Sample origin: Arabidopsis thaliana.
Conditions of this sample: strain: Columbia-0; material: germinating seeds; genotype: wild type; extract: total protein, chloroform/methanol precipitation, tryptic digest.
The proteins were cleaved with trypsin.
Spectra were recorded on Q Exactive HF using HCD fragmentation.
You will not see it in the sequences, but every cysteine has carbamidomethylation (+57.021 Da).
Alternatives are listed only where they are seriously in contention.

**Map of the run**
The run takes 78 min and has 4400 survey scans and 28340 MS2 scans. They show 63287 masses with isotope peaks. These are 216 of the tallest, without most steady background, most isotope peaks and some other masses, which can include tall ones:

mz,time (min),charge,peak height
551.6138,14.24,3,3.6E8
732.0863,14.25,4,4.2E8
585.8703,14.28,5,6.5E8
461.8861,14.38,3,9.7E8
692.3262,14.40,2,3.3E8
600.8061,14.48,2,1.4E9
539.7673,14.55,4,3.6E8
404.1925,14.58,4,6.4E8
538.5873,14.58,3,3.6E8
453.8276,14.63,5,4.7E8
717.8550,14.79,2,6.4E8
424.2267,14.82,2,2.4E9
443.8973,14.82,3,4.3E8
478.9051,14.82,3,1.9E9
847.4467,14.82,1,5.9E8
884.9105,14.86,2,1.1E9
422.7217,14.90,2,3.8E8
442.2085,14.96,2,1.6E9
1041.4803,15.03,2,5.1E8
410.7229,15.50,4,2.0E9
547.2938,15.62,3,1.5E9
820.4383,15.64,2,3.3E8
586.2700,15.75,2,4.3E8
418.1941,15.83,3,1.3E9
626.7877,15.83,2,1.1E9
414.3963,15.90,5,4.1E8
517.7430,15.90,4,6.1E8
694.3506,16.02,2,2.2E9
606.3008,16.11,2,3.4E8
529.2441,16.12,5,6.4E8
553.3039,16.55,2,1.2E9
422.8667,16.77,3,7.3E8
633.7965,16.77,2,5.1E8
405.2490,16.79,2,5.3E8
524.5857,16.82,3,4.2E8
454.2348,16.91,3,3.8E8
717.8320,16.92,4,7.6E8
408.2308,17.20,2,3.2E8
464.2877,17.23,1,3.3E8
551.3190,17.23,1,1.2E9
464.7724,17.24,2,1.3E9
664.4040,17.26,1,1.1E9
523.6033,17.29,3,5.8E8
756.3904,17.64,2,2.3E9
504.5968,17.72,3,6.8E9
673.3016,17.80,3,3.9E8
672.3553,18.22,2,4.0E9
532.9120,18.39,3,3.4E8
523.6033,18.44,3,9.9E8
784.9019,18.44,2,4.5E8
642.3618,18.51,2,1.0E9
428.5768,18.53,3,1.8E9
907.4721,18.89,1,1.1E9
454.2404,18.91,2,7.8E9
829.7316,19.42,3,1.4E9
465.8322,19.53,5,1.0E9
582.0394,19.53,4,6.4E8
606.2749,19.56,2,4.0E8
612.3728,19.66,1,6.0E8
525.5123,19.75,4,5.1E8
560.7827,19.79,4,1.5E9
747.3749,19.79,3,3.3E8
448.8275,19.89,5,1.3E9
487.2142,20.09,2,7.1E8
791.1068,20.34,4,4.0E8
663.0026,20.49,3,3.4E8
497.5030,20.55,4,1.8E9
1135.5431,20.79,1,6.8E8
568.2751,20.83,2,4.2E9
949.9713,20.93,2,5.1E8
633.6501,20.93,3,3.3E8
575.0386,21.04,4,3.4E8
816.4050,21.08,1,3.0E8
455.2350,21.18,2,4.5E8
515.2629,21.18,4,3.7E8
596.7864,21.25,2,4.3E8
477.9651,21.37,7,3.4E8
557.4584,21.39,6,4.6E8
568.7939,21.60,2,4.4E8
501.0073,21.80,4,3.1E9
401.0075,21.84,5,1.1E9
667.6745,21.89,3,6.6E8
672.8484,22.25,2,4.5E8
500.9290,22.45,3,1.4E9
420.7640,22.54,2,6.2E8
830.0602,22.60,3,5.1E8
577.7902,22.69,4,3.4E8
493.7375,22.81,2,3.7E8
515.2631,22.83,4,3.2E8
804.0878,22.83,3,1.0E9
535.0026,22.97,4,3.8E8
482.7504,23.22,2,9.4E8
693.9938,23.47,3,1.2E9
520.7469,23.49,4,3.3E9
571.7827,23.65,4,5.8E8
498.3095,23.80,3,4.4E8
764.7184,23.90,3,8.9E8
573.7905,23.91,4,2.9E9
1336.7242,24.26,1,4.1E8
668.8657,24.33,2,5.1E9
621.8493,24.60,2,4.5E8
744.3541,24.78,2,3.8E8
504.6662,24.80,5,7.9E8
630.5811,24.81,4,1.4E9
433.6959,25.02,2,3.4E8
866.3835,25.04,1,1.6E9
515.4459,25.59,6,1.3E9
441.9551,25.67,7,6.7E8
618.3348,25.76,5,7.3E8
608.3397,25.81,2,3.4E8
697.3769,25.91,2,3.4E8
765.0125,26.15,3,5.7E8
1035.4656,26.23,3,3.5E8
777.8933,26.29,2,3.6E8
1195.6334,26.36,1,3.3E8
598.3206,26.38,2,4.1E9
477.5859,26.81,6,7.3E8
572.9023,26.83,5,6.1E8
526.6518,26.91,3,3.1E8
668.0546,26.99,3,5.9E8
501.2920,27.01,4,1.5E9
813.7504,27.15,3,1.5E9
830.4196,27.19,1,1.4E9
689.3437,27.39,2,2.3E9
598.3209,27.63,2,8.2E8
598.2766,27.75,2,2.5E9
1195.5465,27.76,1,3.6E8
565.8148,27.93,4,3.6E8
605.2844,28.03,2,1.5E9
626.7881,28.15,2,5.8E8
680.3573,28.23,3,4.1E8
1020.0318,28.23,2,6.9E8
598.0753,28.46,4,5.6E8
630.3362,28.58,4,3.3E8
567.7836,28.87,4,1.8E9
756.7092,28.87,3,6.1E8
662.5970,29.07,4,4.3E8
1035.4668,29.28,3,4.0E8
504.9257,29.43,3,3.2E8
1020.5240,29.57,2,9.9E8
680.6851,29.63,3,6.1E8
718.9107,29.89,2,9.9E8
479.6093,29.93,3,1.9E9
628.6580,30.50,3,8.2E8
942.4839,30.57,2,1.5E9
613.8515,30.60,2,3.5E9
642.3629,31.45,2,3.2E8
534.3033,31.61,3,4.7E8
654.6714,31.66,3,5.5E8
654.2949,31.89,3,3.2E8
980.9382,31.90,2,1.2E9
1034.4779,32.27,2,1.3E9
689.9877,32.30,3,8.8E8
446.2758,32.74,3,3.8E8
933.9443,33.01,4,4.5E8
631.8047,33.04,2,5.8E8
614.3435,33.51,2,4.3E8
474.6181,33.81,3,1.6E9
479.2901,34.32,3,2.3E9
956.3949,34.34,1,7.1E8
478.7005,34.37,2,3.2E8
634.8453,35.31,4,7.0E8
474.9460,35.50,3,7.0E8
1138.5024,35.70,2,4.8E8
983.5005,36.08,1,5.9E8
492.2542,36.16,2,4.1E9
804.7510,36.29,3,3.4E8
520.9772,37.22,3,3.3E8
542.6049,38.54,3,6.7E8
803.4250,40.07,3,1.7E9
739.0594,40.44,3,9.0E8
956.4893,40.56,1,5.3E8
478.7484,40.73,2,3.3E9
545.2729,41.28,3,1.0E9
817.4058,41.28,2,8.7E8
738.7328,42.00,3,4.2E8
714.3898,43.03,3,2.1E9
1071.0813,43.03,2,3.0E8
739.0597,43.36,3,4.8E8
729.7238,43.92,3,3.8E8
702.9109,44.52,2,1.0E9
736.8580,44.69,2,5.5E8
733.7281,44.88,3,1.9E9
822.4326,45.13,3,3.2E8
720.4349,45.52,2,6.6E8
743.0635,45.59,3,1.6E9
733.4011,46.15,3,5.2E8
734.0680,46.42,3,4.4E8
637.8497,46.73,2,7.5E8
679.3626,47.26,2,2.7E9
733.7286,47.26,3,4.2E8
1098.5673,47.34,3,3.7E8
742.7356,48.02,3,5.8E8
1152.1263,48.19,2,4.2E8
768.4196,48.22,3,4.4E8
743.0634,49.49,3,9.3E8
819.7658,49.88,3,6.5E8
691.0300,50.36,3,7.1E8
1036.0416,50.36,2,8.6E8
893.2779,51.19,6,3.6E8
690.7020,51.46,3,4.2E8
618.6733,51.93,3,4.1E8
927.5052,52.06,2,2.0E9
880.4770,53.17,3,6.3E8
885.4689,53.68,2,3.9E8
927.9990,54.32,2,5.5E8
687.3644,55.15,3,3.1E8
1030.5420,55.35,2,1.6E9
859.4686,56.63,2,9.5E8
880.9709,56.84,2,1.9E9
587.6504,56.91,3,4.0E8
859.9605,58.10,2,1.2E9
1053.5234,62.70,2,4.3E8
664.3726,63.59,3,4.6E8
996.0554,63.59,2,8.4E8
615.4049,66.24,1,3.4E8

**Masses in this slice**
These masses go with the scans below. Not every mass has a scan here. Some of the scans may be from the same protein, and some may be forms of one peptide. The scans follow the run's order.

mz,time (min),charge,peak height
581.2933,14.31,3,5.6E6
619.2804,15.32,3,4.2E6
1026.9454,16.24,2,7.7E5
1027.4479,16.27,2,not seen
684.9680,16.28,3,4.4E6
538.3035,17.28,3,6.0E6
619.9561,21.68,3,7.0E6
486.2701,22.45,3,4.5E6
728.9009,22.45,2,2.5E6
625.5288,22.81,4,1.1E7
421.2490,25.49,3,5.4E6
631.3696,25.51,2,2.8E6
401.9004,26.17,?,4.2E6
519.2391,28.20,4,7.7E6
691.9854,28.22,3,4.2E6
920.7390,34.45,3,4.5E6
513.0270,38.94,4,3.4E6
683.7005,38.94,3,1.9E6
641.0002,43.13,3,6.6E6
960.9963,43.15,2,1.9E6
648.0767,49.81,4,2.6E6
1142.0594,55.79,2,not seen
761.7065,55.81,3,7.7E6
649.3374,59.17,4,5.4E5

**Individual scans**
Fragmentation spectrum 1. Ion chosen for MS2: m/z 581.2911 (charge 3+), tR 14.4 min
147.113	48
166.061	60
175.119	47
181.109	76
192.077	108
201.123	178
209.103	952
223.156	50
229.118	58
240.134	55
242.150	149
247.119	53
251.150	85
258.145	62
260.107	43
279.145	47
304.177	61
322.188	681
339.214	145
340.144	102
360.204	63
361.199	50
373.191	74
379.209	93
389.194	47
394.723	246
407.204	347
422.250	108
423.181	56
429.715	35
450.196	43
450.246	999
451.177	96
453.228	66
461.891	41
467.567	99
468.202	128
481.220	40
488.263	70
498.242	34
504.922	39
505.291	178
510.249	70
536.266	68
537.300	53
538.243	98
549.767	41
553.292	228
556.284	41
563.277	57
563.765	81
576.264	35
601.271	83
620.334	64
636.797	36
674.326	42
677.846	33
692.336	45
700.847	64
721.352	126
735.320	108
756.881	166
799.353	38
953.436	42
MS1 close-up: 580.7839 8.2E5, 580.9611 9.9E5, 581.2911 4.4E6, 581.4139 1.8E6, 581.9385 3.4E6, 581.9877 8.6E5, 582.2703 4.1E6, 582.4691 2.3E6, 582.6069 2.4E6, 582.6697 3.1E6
Peak identities: y1 +R 175.119 | y7^2 394.723 | y10^2 +AHD 556.284 | y11^2 +K 620.334 | y12^2 +D 677.846 | y14^2 +AS 756.881 | y14^3 504.922 | b2 +DI 229.118 | b9 953.436 | a2 201.123
Interpretation: DIASDKAHDVRETAGR with an M+1 precursor (0.90)

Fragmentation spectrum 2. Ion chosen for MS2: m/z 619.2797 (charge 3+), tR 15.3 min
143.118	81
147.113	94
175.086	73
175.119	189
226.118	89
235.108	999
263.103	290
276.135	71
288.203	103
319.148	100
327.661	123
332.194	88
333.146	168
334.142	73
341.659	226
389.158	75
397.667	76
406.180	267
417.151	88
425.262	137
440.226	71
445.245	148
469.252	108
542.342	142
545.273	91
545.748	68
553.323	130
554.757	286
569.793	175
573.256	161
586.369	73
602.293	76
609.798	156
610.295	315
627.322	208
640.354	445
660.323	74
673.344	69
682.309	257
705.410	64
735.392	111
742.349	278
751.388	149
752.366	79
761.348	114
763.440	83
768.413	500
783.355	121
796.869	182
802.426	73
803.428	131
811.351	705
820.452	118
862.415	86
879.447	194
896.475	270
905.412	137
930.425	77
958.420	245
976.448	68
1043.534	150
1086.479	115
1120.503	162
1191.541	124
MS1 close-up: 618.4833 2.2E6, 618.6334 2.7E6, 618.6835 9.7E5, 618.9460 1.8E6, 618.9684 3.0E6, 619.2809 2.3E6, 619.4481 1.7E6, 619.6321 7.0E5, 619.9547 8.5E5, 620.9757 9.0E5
Peak identities: y1 +K 147.113 | y3 +NA 332.194 | y4 +H 469.252 | y6 +SA 627.322 | y7 +D 742.349 | y8 +Y 905.412 | y9 +A 976.448 | y11 +GS 1120.503 | y12 +A 1191.541 | y13^2 +K 660.323 | y15^2 +SD 761.348 | y16^2 +A 796.869 | b2 +DF 263.103 | b3 +A 334.142 | y6-NH3 610.295 | a2 235.108
Interpretation: DFASDKAGSAYDSAHNAK with an M+1 precursor (0.99)

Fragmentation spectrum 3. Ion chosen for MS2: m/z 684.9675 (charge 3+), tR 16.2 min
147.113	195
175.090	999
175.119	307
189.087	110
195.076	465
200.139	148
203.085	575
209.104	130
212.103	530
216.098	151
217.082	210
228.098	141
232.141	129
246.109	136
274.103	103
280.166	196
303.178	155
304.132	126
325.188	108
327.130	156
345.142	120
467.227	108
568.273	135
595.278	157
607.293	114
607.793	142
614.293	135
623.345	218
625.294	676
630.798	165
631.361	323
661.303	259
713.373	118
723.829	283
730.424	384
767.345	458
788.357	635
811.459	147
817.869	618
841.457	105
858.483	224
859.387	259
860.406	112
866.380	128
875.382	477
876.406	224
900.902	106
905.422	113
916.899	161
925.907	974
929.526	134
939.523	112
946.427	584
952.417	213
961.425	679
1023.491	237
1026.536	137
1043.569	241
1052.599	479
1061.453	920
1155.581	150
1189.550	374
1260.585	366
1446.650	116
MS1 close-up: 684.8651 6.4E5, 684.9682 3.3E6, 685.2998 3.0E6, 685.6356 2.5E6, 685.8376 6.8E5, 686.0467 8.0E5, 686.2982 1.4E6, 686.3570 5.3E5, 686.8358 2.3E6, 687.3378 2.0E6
Peak identities: y1 +R 175.119 | y3 +YE 467.227 | y4 +T 568.273 | y5 +G 625.294 | y6 +Y 788.357 | y7 +A 859.387 | y8 +S 946.427 | y9 +D 1061.453 | y10 +K 1189.550 | y10^2 595.278 | y11 +A 1260.585 | y11^2 630.798 | y13 +GE 1446.650 | y13^2 723.829 | y14^2 +S 767.345 | y15^2 +T 817.869 | y17^2 +TD 925.907 | y18^2 +A 961.425 | b2 +MA 203.085 | b3 +T 304.132 | y16-H2O^2 866.380 | y17-H2O^2 916.899 | y18-H2O^2 952.417 | a2 175.090 | internal-TS 189.087 | internal-AK 200.139 | internal-TD 217.082 | internal-TSG-H2O 228.098 | internal-TSG 246.109 | internal-SGE 274.103 | internal-SGEA 345.142
Interpretation: MATDTSGEAKDSAYGTYER (0.99)

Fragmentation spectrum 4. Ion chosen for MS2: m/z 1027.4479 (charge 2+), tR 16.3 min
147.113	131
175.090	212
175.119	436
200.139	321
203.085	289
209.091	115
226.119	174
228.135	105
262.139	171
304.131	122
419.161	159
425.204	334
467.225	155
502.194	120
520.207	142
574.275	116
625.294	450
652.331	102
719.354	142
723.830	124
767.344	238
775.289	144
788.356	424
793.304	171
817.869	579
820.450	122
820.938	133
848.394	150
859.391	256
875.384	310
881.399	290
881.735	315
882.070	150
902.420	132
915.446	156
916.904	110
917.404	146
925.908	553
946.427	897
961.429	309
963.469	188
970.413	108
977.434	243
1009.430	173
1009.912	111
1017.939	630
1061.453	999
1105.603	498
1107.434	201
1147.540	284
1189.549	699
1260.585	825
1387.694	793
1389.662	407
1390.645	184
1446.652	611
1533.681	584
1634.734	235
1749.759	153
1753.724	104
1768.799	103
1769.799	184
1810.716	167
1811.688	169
Peak identities: y1 +R 175.119 | y3 +YE 467.225 | y5 +GT 625.294 | y6 +Y 788.356 | y7 +A 859.391 | y8 +S 946.427 | y9 +D 1061.453 | y10 +K 1189.549 | y11 +A 1260.585 | y13 +GE 1446.652 | y13^2 723.830 | y14 +S 1533.681 | y14^2 767.344 | y15 +T 1634.734 | y15^2 817.869 | y17^2 +TD 925.908 | y18^2 +A 961.429 | b2 +MA 203.085 | b3 +T 304.131 | b4 +D 419.161 | b5 +T 520.207 | b8 +SGE 793.304 | y17-H2O^2 916.904 | b5-H2O 502.194 | b8-H2O 775.289 | a2 175.090 | prec-H2O^2 1017.939 | internal-AK 200.139 | y17-H2O^2 13C 917.404
Interpretation: MATDTSGEAKDSAYGTYER with an M+1 precursor (0.99)

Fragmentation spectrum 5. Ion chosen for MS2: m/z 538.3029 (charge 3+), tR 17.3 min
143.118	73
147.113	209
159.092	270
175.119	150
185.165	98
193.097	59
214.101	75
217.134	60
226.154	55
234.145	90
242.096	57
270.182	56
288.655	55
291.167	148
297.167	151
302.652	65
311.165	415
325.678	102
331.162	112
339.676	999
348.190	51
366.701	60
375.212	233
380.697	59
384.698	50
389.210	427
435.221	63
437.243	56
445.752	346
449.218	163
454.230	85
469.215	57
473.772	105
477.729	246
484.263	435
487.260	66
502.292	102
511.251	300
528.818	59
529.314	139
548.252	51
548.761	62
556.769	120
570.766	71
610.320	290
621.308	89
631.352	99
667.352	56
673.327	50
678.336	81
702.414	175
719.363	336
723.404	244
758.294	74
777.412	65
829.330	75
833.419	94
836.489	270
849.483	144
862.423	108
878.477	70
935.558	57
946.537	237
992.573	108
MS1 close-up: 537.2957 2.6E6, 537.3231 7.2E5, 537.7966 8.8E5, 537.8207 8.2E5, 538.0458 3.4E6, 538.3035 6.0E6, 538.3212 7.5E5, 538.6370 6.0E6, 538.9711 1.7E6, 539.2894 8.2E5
Peak identities: y1 +K 147.113 | y2 +S 234.145 | y3 +G 291.167 | y4 +Y 454.230 | y5 +G 511.251 | y6 +V 610.320 | y7 +L 723.404 | y8 +L 836.489 | y9 +V 935.558 | y10 +G 992.573 | b4 484.263 | b5^2 +H 311.165 | b6^2 +G 339.676 | b7 +V 777.412 | b7^2 389.210 | b8^2 +L 445.752 | b9^2 +L 502.292 | b5-NH3^2 302.652 | b6-NH3^2 331.162 | b7-NH3^2 380.697 | b8-NH3^2 437.243 | internal-GVL 270.182
Interpretation: RNVNHGVLLVGYGSK (0.99)
Probably mixed in: KPFAAIVGGSK [z=2] - b2 226.154 | y4 348.190 | y8 702.414 | y9 849.483 | y10 946.537

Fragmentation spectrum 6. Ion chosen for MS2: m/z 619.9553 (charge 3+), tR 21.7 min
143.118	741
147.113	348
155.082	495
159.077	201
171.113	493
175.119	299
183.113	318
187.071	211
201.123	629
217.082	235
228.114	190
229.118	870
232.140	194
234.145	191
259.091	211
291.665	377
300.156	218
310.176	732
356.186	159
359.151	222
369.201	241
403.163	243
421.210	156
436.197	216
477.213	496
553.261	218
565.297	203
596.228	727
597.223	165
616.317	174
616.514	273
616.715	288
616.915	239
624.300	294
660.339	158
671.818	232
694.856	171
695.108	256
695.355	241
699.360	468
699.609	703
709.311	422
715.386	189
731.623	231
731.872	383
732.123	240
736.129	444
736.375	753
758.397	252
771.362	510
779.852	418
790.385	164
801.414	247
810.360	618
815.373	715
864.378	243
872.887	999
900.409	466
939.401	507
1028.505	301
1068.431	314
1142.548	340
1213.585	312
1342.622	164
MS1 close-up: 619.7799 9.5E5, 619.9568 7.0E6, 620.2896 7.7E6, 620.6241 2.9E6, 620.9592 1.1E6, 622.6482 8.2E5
Peak identities: y1 +K 147.113 | y2 +Y 310.176 | y4 +NE 553.261 | y5 +A 624.300 | y6 +F 771.362 | y7 +E 900.409 | y8 +K 1028.505 | y9 +N 1142.548 | y10 +A 1213.585 | y11 +E 1342.622 | y11^2 671.818 | y13^2 +SE 779.852 | y14^2 +A 815.373 | y15^2 +D 872.887 | b2 +ID 229.118 | b3 +A 300.156 | y3-H2O 421.210 | y15-NH3^2 864.378 | a2 201.123
Interpretation: IDASEEANKEFANEYK (0.99)

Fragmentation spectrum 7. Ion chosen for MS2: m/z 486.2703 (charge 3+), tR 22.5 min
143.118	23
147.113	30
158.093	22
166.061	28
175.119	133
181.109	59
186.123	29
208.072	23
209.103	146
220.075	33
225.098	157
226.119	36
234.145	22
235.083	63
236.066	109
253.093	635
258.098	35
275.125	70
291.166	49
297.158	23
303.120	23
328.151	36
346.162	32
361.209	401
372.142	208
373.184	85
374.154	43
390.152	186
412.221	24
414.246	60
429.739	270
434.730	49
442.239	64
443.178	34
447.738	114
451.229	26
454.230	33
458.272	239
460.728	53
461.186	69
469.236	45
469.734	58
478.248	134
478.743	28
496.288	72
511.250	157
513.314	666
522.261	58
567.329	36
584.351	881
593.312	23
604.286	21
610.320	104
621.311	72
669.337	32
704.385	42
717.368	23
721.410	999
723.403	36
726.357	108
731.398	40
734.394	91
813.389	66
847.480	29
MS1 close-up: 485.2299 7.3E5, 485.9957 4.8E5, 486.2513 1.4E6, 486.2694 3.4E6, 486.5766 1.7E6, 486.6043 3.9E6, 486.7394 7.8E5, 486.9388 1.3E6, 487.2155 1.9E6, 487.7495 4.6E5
Relative to scan 5, this peptide measures about 156.10 Da lighter. Recurring here: that scan's y1, y2, y3, y4, y5, y6 and y7. Moved by the same mass: that scan's b7 to 621.311 (b6 here).
Peak identities: y1 +K 147.113 | y2 +S 234.145 | y3 +G 291.166 | y4 +Y 454.230 | y5 +G 511.250 | y6 +V 610.320 | y7 +L 723.403 | b6 621.311 | b7 +L 734.394 | b8 +L 847.480 | b6-NH3 604.286 | b7-NH3 717.368 | a2 186.123 | a6 593.312
Interpretation: NVNHGVLLVGYGSK (0.90)
Probably mixed in: CSGFAFER [z=2] - y1 175.119 | y3 451.229 | y5 669.337 | y6 726.357 | y7 813.389

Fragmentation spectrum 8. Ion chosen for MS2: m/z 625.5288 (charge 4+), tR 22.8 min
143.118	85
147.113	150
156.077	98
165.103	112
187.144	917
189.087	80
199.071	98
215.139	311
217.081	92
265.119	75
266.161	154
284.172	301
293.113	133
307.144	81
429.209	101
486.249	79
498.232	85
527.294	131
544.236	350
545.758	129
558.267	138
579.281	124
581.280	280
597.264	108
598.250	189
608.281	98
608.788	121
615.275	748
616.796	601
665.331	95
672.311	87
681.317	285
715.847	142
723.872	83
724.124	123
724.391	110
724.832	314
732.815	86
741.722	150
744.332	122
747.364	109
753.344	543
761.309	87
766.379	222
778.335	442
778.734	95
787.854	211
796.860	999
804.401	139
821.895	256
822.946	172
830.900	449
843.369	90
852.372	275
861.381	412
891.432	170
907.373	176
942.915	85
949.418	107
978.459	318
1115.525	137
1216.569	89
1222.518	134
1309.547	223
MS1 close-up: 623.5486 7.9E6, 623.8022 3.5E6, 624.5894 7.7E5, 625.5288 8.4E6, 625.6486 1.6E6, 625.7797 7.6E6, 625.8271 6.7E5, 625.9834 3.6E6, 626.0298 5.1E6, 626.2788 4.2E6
Peak identities: y1 +K 147.113 | y2 +H 284.172 | y4 +AM 486.249 | y9^2 545.758 | y10^2 +A 581.280 | y11^2 +A 616.796 | y12^2 +E 681.317 | y13^2 +S 724.832 | y14^2 +G 753.344 | y15^2 +S 796.860 | y16^2 +E 861.381 | b4 429.209 | b5 +D 544.236 | b6 +A 615.275 | b7 +Y 778.335 | b8 +E 907.373 | y2-H2O 266.161 | y11-NH3^2 608.281 | y12-H2O^2 672.311 | y14-H2O^2 744.332 | y15-H2O^2 787.854 | y16-H2O^2 852.372 | b6-H2O 597.264 | b6-NH3 598.250 | b7-NH3 761.309 | internal-ES-CO 189.087 | internal-ES-H2O 199.071 | internal-ES 217.081 | internal-YE-CO 265.119 | internal-YE 293.113 | y11-NH3^2 13C 608.788
Interpretation: DKANDAYESGSEAAGRFDEAMHK (0.99)

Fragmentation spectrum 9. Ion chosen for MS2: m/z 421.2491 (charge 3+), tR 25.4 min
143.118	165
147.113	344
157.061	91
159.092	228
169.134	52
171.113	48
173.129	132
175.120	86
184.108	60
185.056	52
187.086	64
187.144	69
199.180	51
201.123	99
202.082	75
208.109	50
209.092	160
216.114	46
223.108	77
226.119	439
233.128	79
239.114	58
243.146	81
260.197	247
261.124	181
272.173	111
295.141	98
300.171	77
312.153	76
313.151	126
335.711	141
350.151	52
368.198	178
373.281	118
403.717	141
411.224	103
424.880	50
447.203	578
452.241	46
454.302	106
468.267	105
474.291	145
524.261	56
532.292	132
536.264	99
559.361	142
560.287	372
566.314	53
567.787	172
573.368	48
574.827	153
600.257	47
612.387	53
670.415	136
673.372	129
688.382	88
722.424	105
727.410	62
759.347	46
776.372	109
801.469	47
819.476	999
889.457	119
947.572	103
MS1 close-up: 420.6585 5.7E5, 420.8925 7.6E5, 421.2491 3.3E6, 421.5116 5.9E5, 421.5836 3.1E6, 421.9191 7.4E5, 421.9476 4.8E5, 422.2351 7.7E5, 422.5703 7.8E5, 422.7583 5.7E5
Peak identities: y1 +K 147.113 | y2 +I 260.197 | y3 +I 373.281 | y3^2 187.144 | y4 +W 559.361 | y5 +Y 722.424 | y6 +P 819.476 | y7 +K 947.572 | y7^2 474.291 | y9^2 +SN 574.827 | b2 +LS 201.123 | b7 889.457 | y9-NH3^2 566.314 | a2 173.129 | internal-PYW 447.203 | internal-PYWI 560.287 | internal-PYWII 673.372 | Imm-W 159.092
Interpretation: LSNKPYWIIK (0.99)

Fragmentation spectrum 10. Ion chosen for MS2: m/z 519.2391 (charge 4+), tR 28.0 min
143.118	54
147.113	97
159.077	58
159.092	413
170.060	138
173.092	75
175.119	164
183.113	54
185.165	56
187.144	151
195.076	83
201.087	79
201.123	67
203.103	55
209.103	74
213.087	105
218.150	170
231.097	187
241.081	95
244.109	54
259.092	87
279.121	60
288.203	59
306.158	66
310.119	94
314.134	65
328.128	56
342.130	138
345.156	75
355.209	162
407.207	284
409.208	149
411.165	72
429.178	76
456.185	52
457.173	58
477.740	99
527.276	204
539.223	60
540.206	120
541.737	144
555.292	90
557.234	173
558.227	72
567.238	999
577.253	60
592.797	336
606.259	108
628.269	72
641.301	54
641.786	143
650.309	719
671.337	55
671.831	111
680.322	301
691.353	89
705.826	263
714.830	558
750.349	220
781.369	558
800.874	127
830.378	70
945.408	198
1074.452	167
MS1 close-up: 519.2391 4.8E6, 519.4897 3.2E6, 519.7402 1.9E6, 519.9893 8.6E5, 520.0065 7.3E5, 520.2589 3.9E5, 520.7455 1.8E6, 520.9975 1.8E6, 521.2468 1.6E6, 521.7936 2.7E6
Peak identities: y1 +K 147.113 | y2 +A 218.150 | y3 +H 355.209 | y5 +AE 555.292 | y8^2 +RNE 477.740 | y9^2 +V 527.276 | y10^2 +M 592.797 | y11^2 +D 650.309 | y12^2 +E 714.830 | y13^2 +A 750.349 | y14^2 +T 800.874 | b2 +WG 244.109 | b3 +T 345.156 | y2-NH3 201.123 | y11-H2O^2 641.301 | y12-H2O^2 705.826 | b4-H2O 456.185 | b5-H2O 557.234 | b6-H2O 628.269 | internal-GT 159.077 | internal-TA 173.092 | internal-AE 201.087 | internal-TE-CO 203.103 | internal-HA 209.103 | internal-TE-H2O 213.087 | internal-TE 231.097 | Imm-W 159.092
Interpretation: WGTETAEDMVRNEAEHAK (0.99)

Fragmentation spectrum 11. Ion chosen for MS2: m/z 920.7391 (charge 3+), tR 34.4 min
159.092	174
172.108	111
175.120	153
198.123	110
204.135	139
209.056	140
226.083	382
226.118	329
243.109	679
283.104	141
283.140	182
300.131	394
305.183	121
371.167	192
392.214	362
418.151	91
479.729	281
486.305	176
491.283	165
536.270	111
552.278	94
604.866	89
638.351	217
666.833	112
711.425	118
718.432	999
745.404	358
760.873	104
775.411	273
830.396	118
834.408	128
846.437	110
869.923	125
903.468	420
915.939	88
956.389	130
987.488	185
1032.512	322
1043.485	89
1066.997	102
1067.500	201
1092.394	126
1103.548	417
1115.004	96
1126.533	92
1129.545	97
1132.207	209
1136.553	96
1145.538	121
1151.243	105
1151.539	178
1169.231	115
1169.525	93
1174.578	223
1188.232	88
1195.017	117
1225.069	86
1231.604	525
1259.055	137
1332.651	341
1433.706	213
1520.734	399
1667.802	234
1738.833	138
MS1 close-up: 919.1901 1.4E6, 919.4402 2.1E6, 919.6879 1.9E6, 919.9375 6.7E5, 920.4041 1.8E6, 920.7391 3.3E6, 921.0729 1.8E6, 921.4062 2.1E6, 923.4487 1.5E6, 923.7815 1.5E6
Peak identities: y2 +GK 204.135 | y3 +T 305.183 | y4 +S 392.214 | y5 +V 491.283 | y6 +F 638.351 | y7 +H 775.411 | y9 +GA 903.468 | y10 +E 1032.512 | y11 +A 1103.548 | y11^2 552.278 | y12 +A 1174.578 | y13 +G 1231.604 | y14 +T 1332.651 | y14^2 666.833 | y15 +T 1433.706 | y16 +S 1520.734 | y16^2 760.873 | y17 +F 1667.802 | y17^2 834.408 | y18 +A 1738.833 | y18^2 869.923 | y22^2 1115.004 | y23^2 +C 1195.017 | y25^2 +GA 1259.055 | b2 +NQ 243.109 | b3 +G 300.131 | b4 +A 371.167 | b10 1092.394 | b2-NH3 226.083 | b3-NH3 283.104 | internal-CWA 418.151 | Imm-W 159.092
Interpretation: NQGACGSCWAFSTTGAAEGAHFVSTGK with an M+1 precursor (0.99)

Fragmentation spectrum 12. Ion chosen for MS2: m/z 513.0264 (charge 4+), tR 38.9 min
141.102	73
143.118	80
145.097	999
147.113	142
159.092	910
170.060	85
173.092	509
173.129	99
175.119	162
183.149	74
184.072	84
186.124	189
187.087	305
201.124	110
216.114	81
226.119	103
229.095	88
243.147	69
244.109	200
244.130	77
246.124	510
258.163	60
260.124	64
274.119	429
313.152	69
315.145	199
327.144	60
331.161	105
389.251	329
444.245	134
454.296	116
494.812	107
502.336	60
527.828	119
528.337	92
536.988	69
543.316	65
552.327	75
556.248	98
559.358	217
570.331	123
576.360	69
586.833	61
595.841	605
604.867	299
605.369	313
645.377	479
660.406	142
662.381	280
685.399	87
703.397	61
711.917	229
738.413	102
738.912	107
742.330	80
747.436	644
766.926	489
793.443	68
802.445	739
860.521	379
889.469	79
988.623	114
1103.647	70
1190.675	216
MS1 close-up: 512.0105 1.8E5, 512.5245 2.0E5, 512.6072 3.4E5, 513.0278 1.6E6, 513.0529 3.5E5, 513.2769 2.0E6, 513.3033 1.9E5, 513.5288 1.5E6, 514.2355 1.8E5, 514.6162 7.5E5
Peak identities: y1 +K 147.113 | y4 +GGK 389.251 | y5 +L 502.336 | y6 +G 559.358 | y7 +T 660.406 | y8 +S 747.436 | y9 +I 860.521 | y10 +K 988.623 | y10^2 494.812 | y11 +D 1103.647 | y11^2 552.327 | y12 +S 1190.675 | y12^2 595.841 | y13^2 +V 645.377 | y14^2 +W 738.413 | y15^2 +G 766.926 | y16^2 +A 802.445 | b2 +TA 173.092 | b3 +S 260.124 | y11-H2O^2 543.316 | y12-H2O^2 586.833 | y16-H2O^2 793.443 | b6-H2O 556.248 | b7-H2O 742.330 | a2 145.097 | internal-IS-CO 173.129 | internal-GK 186.124 | internal-IS 201.124 | internal-GW-CO 216.114 | internal-GGK 243.147 | internal-GW 244.109 | internal-DK 244.130 | internal-SW-CO 246.124 | internal-SW 274.119 | internal-SDK-H2O 313.152 | internal-WAG 315.145 | internal-SDK 331.161 | internal-SDKI 444.245 | Imm-W 159.092 | y14^2 13C 738.912
Interpretation: TASWAGWVSDKISTGLGGKK (0.99)

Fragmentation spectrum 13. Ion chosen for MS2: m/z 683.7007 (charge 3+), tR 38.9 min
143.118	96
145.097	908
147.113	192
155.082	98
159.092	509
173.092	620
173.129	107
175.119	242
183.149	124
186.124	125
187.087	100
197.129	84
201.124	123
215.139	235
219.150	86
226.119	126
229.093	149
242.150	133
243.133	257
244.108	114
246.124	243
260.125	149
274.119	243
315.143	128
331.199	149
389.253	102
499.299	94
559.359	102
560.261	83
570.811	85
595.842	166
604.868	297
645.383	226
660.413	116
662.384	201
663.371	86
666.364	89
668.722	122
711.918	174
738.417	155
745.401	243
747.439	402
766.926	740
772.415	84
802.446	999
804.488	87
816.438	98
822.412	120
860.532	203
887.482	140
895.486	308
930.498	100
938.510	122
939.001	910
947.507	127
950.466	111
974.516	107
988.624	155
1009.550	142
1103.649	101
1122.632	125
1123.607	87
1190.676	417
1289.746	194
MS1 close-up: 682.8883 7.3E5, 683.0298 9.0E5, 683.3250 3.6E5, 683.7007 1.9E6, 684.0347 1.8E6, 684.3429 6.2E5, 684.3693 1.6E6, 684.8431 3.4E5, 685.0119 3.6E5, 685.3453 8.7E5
Same neutral mass as scan 12, at another charge and at about the same time. Shared peaks include scan 12's y10, y11, y12, y12^2, y13^2, y14^2, y15^2 and y16^2.
Peak identities: y1 +K 147.113 | y4 +GGK 389.253 | y6 +GL 559.359 | y7 +T 660.413 | y8 +S 747.439 | y9 +I 860.532 | y10 +K 988.624 | y11 +D 1103.649 | y12 +S 1190.676 | y12^2 595.842 | y13 +V 1289.746 | y13^2 645.383 | y14^2 +W 738.417 | y15^2 +G 766.926 | y16^2 +A 802.446 | y17^2 +W 895.486 | y18^2 +S 939.001 | y19^2 +A 974.516 | b2 +TA 173.092 | b3 +S 260.125 | y18-NH3^2 930.498 | b2-H2O 155.082 | b16-NH3^2 822.412 | a2 145.097 | internal-IS-CO 173.129 | internal-GK 186.124 | internal-IS 201.124 | internal-GW 244.108 | internal-SW-CO 246.124 | internal-SW 274.119 | Imm-W 159.092
Interpretation: TASWAGWVSDKISTGLGGKK (0.99)

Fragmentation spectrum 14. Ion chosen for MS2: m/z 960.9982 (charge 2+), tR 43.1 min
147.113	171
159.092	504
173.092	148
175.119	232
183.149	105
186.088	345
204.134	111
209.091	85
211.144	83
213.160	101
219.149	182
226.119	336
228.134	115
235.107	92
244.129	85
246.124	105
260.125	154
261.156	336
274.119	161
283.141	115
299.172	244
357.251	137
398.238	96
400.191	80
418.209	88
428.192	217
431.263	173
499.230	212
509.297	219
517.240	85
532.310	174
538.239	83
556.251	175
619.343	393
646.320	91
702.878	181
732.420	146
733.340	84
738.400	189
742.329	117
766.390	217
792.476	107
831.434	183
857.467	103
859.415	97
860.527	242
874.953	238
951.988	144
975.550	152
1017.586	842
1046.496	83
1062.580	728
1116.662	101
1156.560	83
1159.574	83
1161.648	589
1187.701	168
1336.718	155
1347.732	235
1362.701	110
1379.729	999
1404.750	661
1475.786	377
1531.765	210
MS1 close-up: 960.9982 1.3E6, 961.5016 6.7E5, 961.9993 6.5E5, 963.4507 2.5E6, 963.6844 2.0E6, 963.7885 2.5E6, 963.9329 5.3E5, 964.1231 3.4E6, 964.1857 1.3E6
Relative to scan 12, this peptide measures about 128.09 Da lighter. The peaks in common include scan 12's b2, b3 and y1. Moved by the same mass: scan 12's y4 to 261.156 (y3 here), y6 to 431.263 (y5 here), y7 to 532.310 (y6 here), y8 to 619.343 (y7 here), y9 to 732.420 (y8 here).
Peak identities: y1 +K 147.113 | y2 +G 204.134 | y3 +G 261.156 | y5 +GL 431.263 | y6 +T 532.310 | y7 +S 619.343 | y8 +I 732.420 | y9 +K 860.527 | y10 +D 975.550 | y11 +S 1062.580 | y12 +V 1161.648 | y13 +W 1347.732 | y14 +G 1404.750 | y14^2 702.878 | y15 +A 1475.786 | y15^2 738.400 | y16^2 +W 831.434 | y17^2 +S 874.953 | b2 +TA 173.092 | b3 +S 260.125 | b5 +WA 517.240 | b8 +GWV 859.415 | y3-NH3 244.129 | b4-H2O 428.192 | b5-H2O 499.230 | b6-H2O 556.251 | b7-H2O 742.329 | prec-H2O^2 951.988 | internal-GLG 228.134 | internal-SW-CO 246.124 | internal-SW 274.119 | Imm-W 159.092
Interpretation: TASWAGWVSDKISTGLGGK (0.99)

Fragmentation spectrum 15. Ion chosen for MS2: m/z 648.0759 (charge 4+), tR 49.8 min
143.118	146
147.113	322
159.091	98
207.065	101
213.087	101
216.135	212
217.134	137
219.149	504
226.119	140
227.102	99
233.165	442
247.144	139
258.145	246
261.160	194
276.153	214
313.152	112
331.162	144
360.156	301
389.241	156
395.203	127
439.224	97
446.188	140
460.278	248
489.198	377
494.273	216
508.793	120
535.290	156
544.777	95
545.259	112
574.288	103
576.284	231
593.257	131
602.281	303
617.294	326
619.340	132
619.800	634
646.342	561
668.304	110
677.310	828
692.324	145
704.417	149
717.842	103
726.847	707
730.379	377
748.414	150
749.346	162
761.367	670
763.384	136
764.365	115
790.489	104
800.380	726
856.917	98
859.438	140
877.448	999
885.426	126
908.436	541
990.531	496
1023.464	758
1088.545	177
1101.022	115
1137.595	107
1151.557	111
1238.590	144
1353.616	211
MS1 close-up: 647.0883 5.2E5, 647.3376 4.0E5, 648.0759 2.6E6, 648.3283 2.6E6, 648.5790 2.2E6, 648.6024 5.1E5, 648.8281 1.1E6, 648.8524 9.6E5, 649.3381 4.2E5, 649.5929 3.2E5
Peak identities: y1 +K 147.113 | y2 +E 276.153 | y3 +L 389.241 | y4 +A 460.278 | y6 +GE 646.342 | y7 +N[+0.9840] 761.367 | y8 +F 908.436 | y9 +D 1023.464 | y10 +K 1151.557 | y10^2 576.284 | y11 +S 1238.590 | y11^2 619.800 | y12 +D 1353.616 | y12^2 677.310 | y13^2 +V 726.847 | y14^2 +F 800.380 | y15^2 +L 856.917 | b2 +LF 261.160 | b7 877.448 | b7^2 439.224 | b8 +L 990.531 | b9 +F 1137.595 | b19^2 1101.022 | y2-H2O 258.145 | y12-H2O^2 668.304 | y13-H2O^2 717.842 | b7-H2O 859.438 | a2 233.165 | internal-SK 216.135 | internal-FV-CO 219.149 | internal-FV 247.144 | internal-DSK-H2O 313.152 | internal-DSK 331.162 | internal-PFD 360.156 | internal-DSKD 446.188 | internal-PFDE 489.198 | internal-PFDEL 602.281 | internal-PFDELF 749.346
Interpretation: LFKPFDELFVDSKDFN[+0.9840]GEALEK (0.99)

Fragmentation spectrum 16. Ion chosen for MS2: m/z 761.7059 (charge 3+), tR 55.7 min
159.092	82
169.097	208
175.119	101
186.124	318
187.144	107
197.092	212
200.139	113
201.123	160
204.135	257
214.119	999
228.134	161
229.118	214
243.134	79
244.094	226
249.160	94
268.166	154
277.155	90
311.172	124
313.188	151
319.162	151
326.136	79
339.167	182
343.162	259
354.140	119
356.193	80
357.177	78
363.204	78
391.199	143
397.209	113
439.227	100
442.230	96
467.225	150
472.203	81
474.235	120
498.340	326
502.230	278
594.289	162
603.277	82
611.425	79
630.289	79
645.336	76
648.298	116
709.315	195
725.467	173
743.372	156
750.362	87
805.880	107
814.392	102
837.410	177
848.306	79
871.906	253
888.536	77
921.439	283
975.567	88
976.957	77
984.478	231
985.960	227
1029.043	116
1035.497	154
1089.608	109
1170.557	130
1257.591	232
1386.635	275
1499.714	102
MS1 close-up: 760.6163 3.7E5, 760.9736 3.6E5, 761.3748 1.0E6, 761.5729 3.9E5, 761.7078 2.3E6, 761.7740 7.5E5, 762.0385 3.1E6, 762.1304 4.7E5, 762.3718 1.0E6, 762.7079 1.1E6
Peak identities: y2 +GK 204.135 | y3 +D 319.162 | y5 +FQ 594.289 | y6 +D 709.315 | y7 +K 837.410 | y8 +F 984.478 | y9 +W 1170.557 | y10 +S 1257.591 | y11 +E 1386.635 | y12 +I 1499.714 | y12^2 750.362 | y13^2 +Q 814.392 | y14^2 +D 871.906 | y15^2 +V 921.439 | y16^2 +E 985.960 | y17^2 +V 1035.497 | b2 +VN 214.119 | b3 +V 313.188 | b4 +E 442.230 | y13-NH3^2 805.880 | y16-H2O^2 976.957 | b2-NH3 197.092 | a2 186.124 | internal-VE-CO 201.123 | internal-VE 229.118 | internal-IE 243.134 | internal-DQ 244.094 | internal-NVE 343.162 | internal-DQI 357.177 | internal-FKD 391.199 | internal-EVDQ 472.203 | Imm-W 159.092
Interpretation: VNVEVDQIESWFKDFQDGK (0.99)

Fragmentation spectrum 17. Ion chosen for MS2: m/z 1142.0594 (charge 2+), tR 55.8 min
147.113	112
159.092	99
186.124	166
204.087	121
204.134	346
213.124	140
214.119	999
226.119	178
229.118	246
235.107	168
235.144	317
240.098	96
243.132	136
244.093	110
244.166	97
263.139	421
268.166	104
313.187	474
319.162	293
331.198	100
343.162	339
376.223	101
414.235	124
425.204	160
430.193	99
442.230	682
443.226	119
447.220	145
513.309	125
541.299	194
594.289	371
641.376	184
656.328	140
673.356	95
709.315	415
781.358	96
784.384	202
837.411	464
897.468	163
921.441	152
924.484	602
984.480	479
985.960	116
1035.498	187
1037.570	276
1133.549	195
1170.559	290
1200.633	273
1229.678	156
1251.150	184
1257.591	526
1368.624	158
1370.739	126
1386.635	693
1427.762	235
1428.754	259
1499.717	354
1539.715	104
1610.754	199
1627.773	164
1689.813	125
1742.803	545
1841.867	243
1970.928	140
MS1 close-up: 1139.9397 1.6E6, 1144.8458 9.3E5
Same neutral mass as scan 16, at another charge and at about the same time. The peaks in common include scan 16's y8, y9, y10, y11, y12, y15^2, y16^2 and y17^2.
Peak identities: y1 +K 147.113 | y2 +G 204.134 | y3 +D 319.162 | y4 +Q 447.220 | y5 +F 594.289 | y6 +D 709.315 | y7 +K 837.411 | y8 +F 984.480 | y9 +W 1170.559 | y10 +S 1257.591 | y11 +E 1386.635 | y12 +I 1499.717 | y13 +Q 1627.773 | y14 +D 1742.803 | y15 +V 1841.867 | y15^2 921.441 | y16 +E 1970.928 | y16^2 985.960 | y17^2 +V 1035.498 | b2 +VN 214.119 | b3 +V 313.187 | b4 +E 442.230 | b5 +V 541.299 | b6 +D 656.328 | b7 +Q 784.384 | b8 +I 897.468 | b14 1689.813 | y4-NH3 430.193 | y11-H2O 1368.624 | y13-NH3 1610.754 | b4-NH3 425.204 | a2 186.124 | a4 414.235 | internal-VE 229.118 | internal-IE 243.132 | internal-DQ 244.093 | internal-NVE 343.162 | Imm-W 159.092
Interpretation: VNVEVDQIESWFKDFQDGK (0.99)

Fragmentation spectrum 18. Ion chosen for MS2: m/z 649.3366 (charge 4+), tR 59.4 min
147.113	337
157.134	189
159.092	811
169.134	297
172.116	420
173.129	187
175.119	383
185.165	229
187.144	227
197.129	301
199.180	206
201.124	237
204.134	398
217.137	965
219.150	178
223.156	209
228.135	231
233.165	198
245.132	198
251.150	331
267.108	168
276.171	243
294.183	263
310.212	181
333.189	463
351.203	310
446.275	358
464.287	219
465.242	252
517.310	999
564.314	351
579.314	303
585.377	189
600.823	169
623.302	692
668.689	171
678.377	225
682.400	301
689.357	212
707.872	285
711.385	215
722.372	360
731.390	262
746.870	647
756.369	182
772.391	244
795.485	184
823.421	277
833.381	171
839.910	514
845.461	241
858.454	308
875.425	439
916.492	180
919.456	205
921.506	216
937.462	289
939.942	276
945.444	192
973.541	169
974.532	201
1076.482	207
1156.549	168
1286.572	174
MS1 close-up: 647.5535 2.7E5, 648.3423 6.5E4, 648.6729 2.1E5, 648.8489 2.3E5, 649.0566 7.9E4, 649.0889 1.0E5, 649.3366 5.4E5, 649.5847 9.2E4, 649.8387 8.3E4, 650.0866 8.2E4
Peak identities: y1 +K 147.113 | y2 +G 204.134 | y3 +F 351.203 | y4 +L 464.287 | y5 +D 579.314 | y6 +V 678.377 | y12^2 689.357 | y13^2 +D 746.870 | y14^2 +W 839.910 | y15^2 +A 875.425 | y16^2 +E 939.942 | b2 +FK 276.171 | b5 +PVI 585.377 | b7 +ME 845.461 | b8 +A 916.492 | y4-H2O 446.275 | b4-NH3^2 228.135 | internal-PVI 310.212 | Imm-W 159.092
Interpretation: FKPVIMEAWDEDRDALVDLFGK (0.90)
Probably mixed in: HLDVVFFKVDVDELNTVAEEFK [z=4] - b2 251.150 | y2 294.183 | b5 564.314 | y5 623.302 | b6 711.385 | y6 722.372 | y7 823.421 | b7 858.454 | y8 937.462

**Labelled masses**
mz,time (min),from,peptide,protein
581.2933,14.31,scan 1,DIASDKAHDVRETAGR with an M+1 precursor,Uncharacterized protein (A0A5S9XZ69)
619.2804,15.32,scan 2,DFASDKAGSAYDSAHNAK with an M+1 precursor,Uncharacterized protein (A0A5S9XZ69)
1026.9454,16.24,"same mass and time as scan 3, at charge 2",MATDTSGEAKDSAYGTYER,Uncharacterized protein (A0A5S9XZ69)
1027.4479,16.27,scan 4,MATDTSGEAKDSAYGTYER with an M+1 precursor,Uncharacterized protein (A0A5S9XZ69)
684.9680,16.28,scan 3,MATDTSGEAKDSAYGTYER,Uncharacterized protein (A0A5S9XZ69)
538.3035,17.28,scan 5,RNVNHGVLLVGYGSK,RD19D
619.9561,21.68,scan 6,IDASEEANKEFANEYK,PDIL1-2
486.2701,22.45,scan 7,NVNHGVLLVGYGSK,RD19D
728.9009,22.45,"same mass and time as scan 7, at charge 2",NVNHGVLLVGYGSK,RD19D
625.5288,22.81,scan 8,DKANDAYESGSEAAGRFDEAMHK,Uncharacterized protein (A0A5S9XZ69)
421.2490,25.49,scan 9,LSNKPYWIIK,RD19D
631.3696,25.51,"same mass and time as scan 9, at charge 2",LSNKPYWIIK,RD19D
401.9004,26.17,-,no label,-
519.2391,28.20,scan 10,WGTETAEDMVRNEAEHAK,Uncharacterized protein (A0A5S9XZ69)
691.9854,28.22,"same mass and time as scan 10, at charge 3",WGTETAEDMVRNEAEHAK,Uncharacterized protein (A0A5S9XZ69)
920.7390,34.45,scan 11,NQGACGSCWAFSTTGAAEGAHFVSTGK with an M+1 precursor,RD19D
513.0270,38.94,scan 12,TASWAGWVSDKISTGLGGKK,Uncharacterized protein (A0A5S9XZ69)
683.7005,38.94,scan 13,TASWAGWVSDKISTGLGGKK,Uncharacterized protein (A0A5S9XZ69)
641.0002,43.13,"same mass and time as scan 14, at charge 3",TASWAGWVSDKISTGLGGK,Uncharacterized protein (A0A5S9XZ69)
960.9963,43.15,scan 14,TASWAGWVSDKISTGLGGK,Uncharacterized protein (A0A5S9XZ69)
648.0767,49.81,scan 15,LFKPFDELFVDSKDFN[+0.9840]GEALEK,PDIL1-2
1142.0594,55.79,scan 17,VNVEVDQIESWFKDFQDGK,PDIL1-2
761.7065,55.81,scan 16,VNVEVDQIESWFKDFQDGK,PDIL1-2
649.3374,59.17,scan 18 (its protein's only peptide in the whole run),FKPVIMEAWDEDRDALVDLFGK,Ribosomal RNA small subunit methyltransferase G (A0A178W200) (rests on one peptide)

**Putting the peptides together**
- Scans 1, 2, 3, 4, 8, 10, 12, 13 and 14: 7 peptides of Uncharacterized protein (C24_LOCUS20401, A0A5S9XZ69). These scans cover residues 27-44, 65-84, 114-131, 253-271, 281-296 and 303-325 of its 370 residues.
- Scans 5, 7, 9 and 11: 4 peptides of Probable cysteine protease RD19D (RD19D, Q8VYS0). These scans cover residues 154-180, 300-314 and 321-330 of its 367 residues.
- Scans 6, 15, 16 and 17: 3 peptides of Protein disulfide isomerase-like 1-2 (PDIL1-2, Q9SRG3). These scans cover residues 87-102, 213-234 and 338-356 of its 508 residues.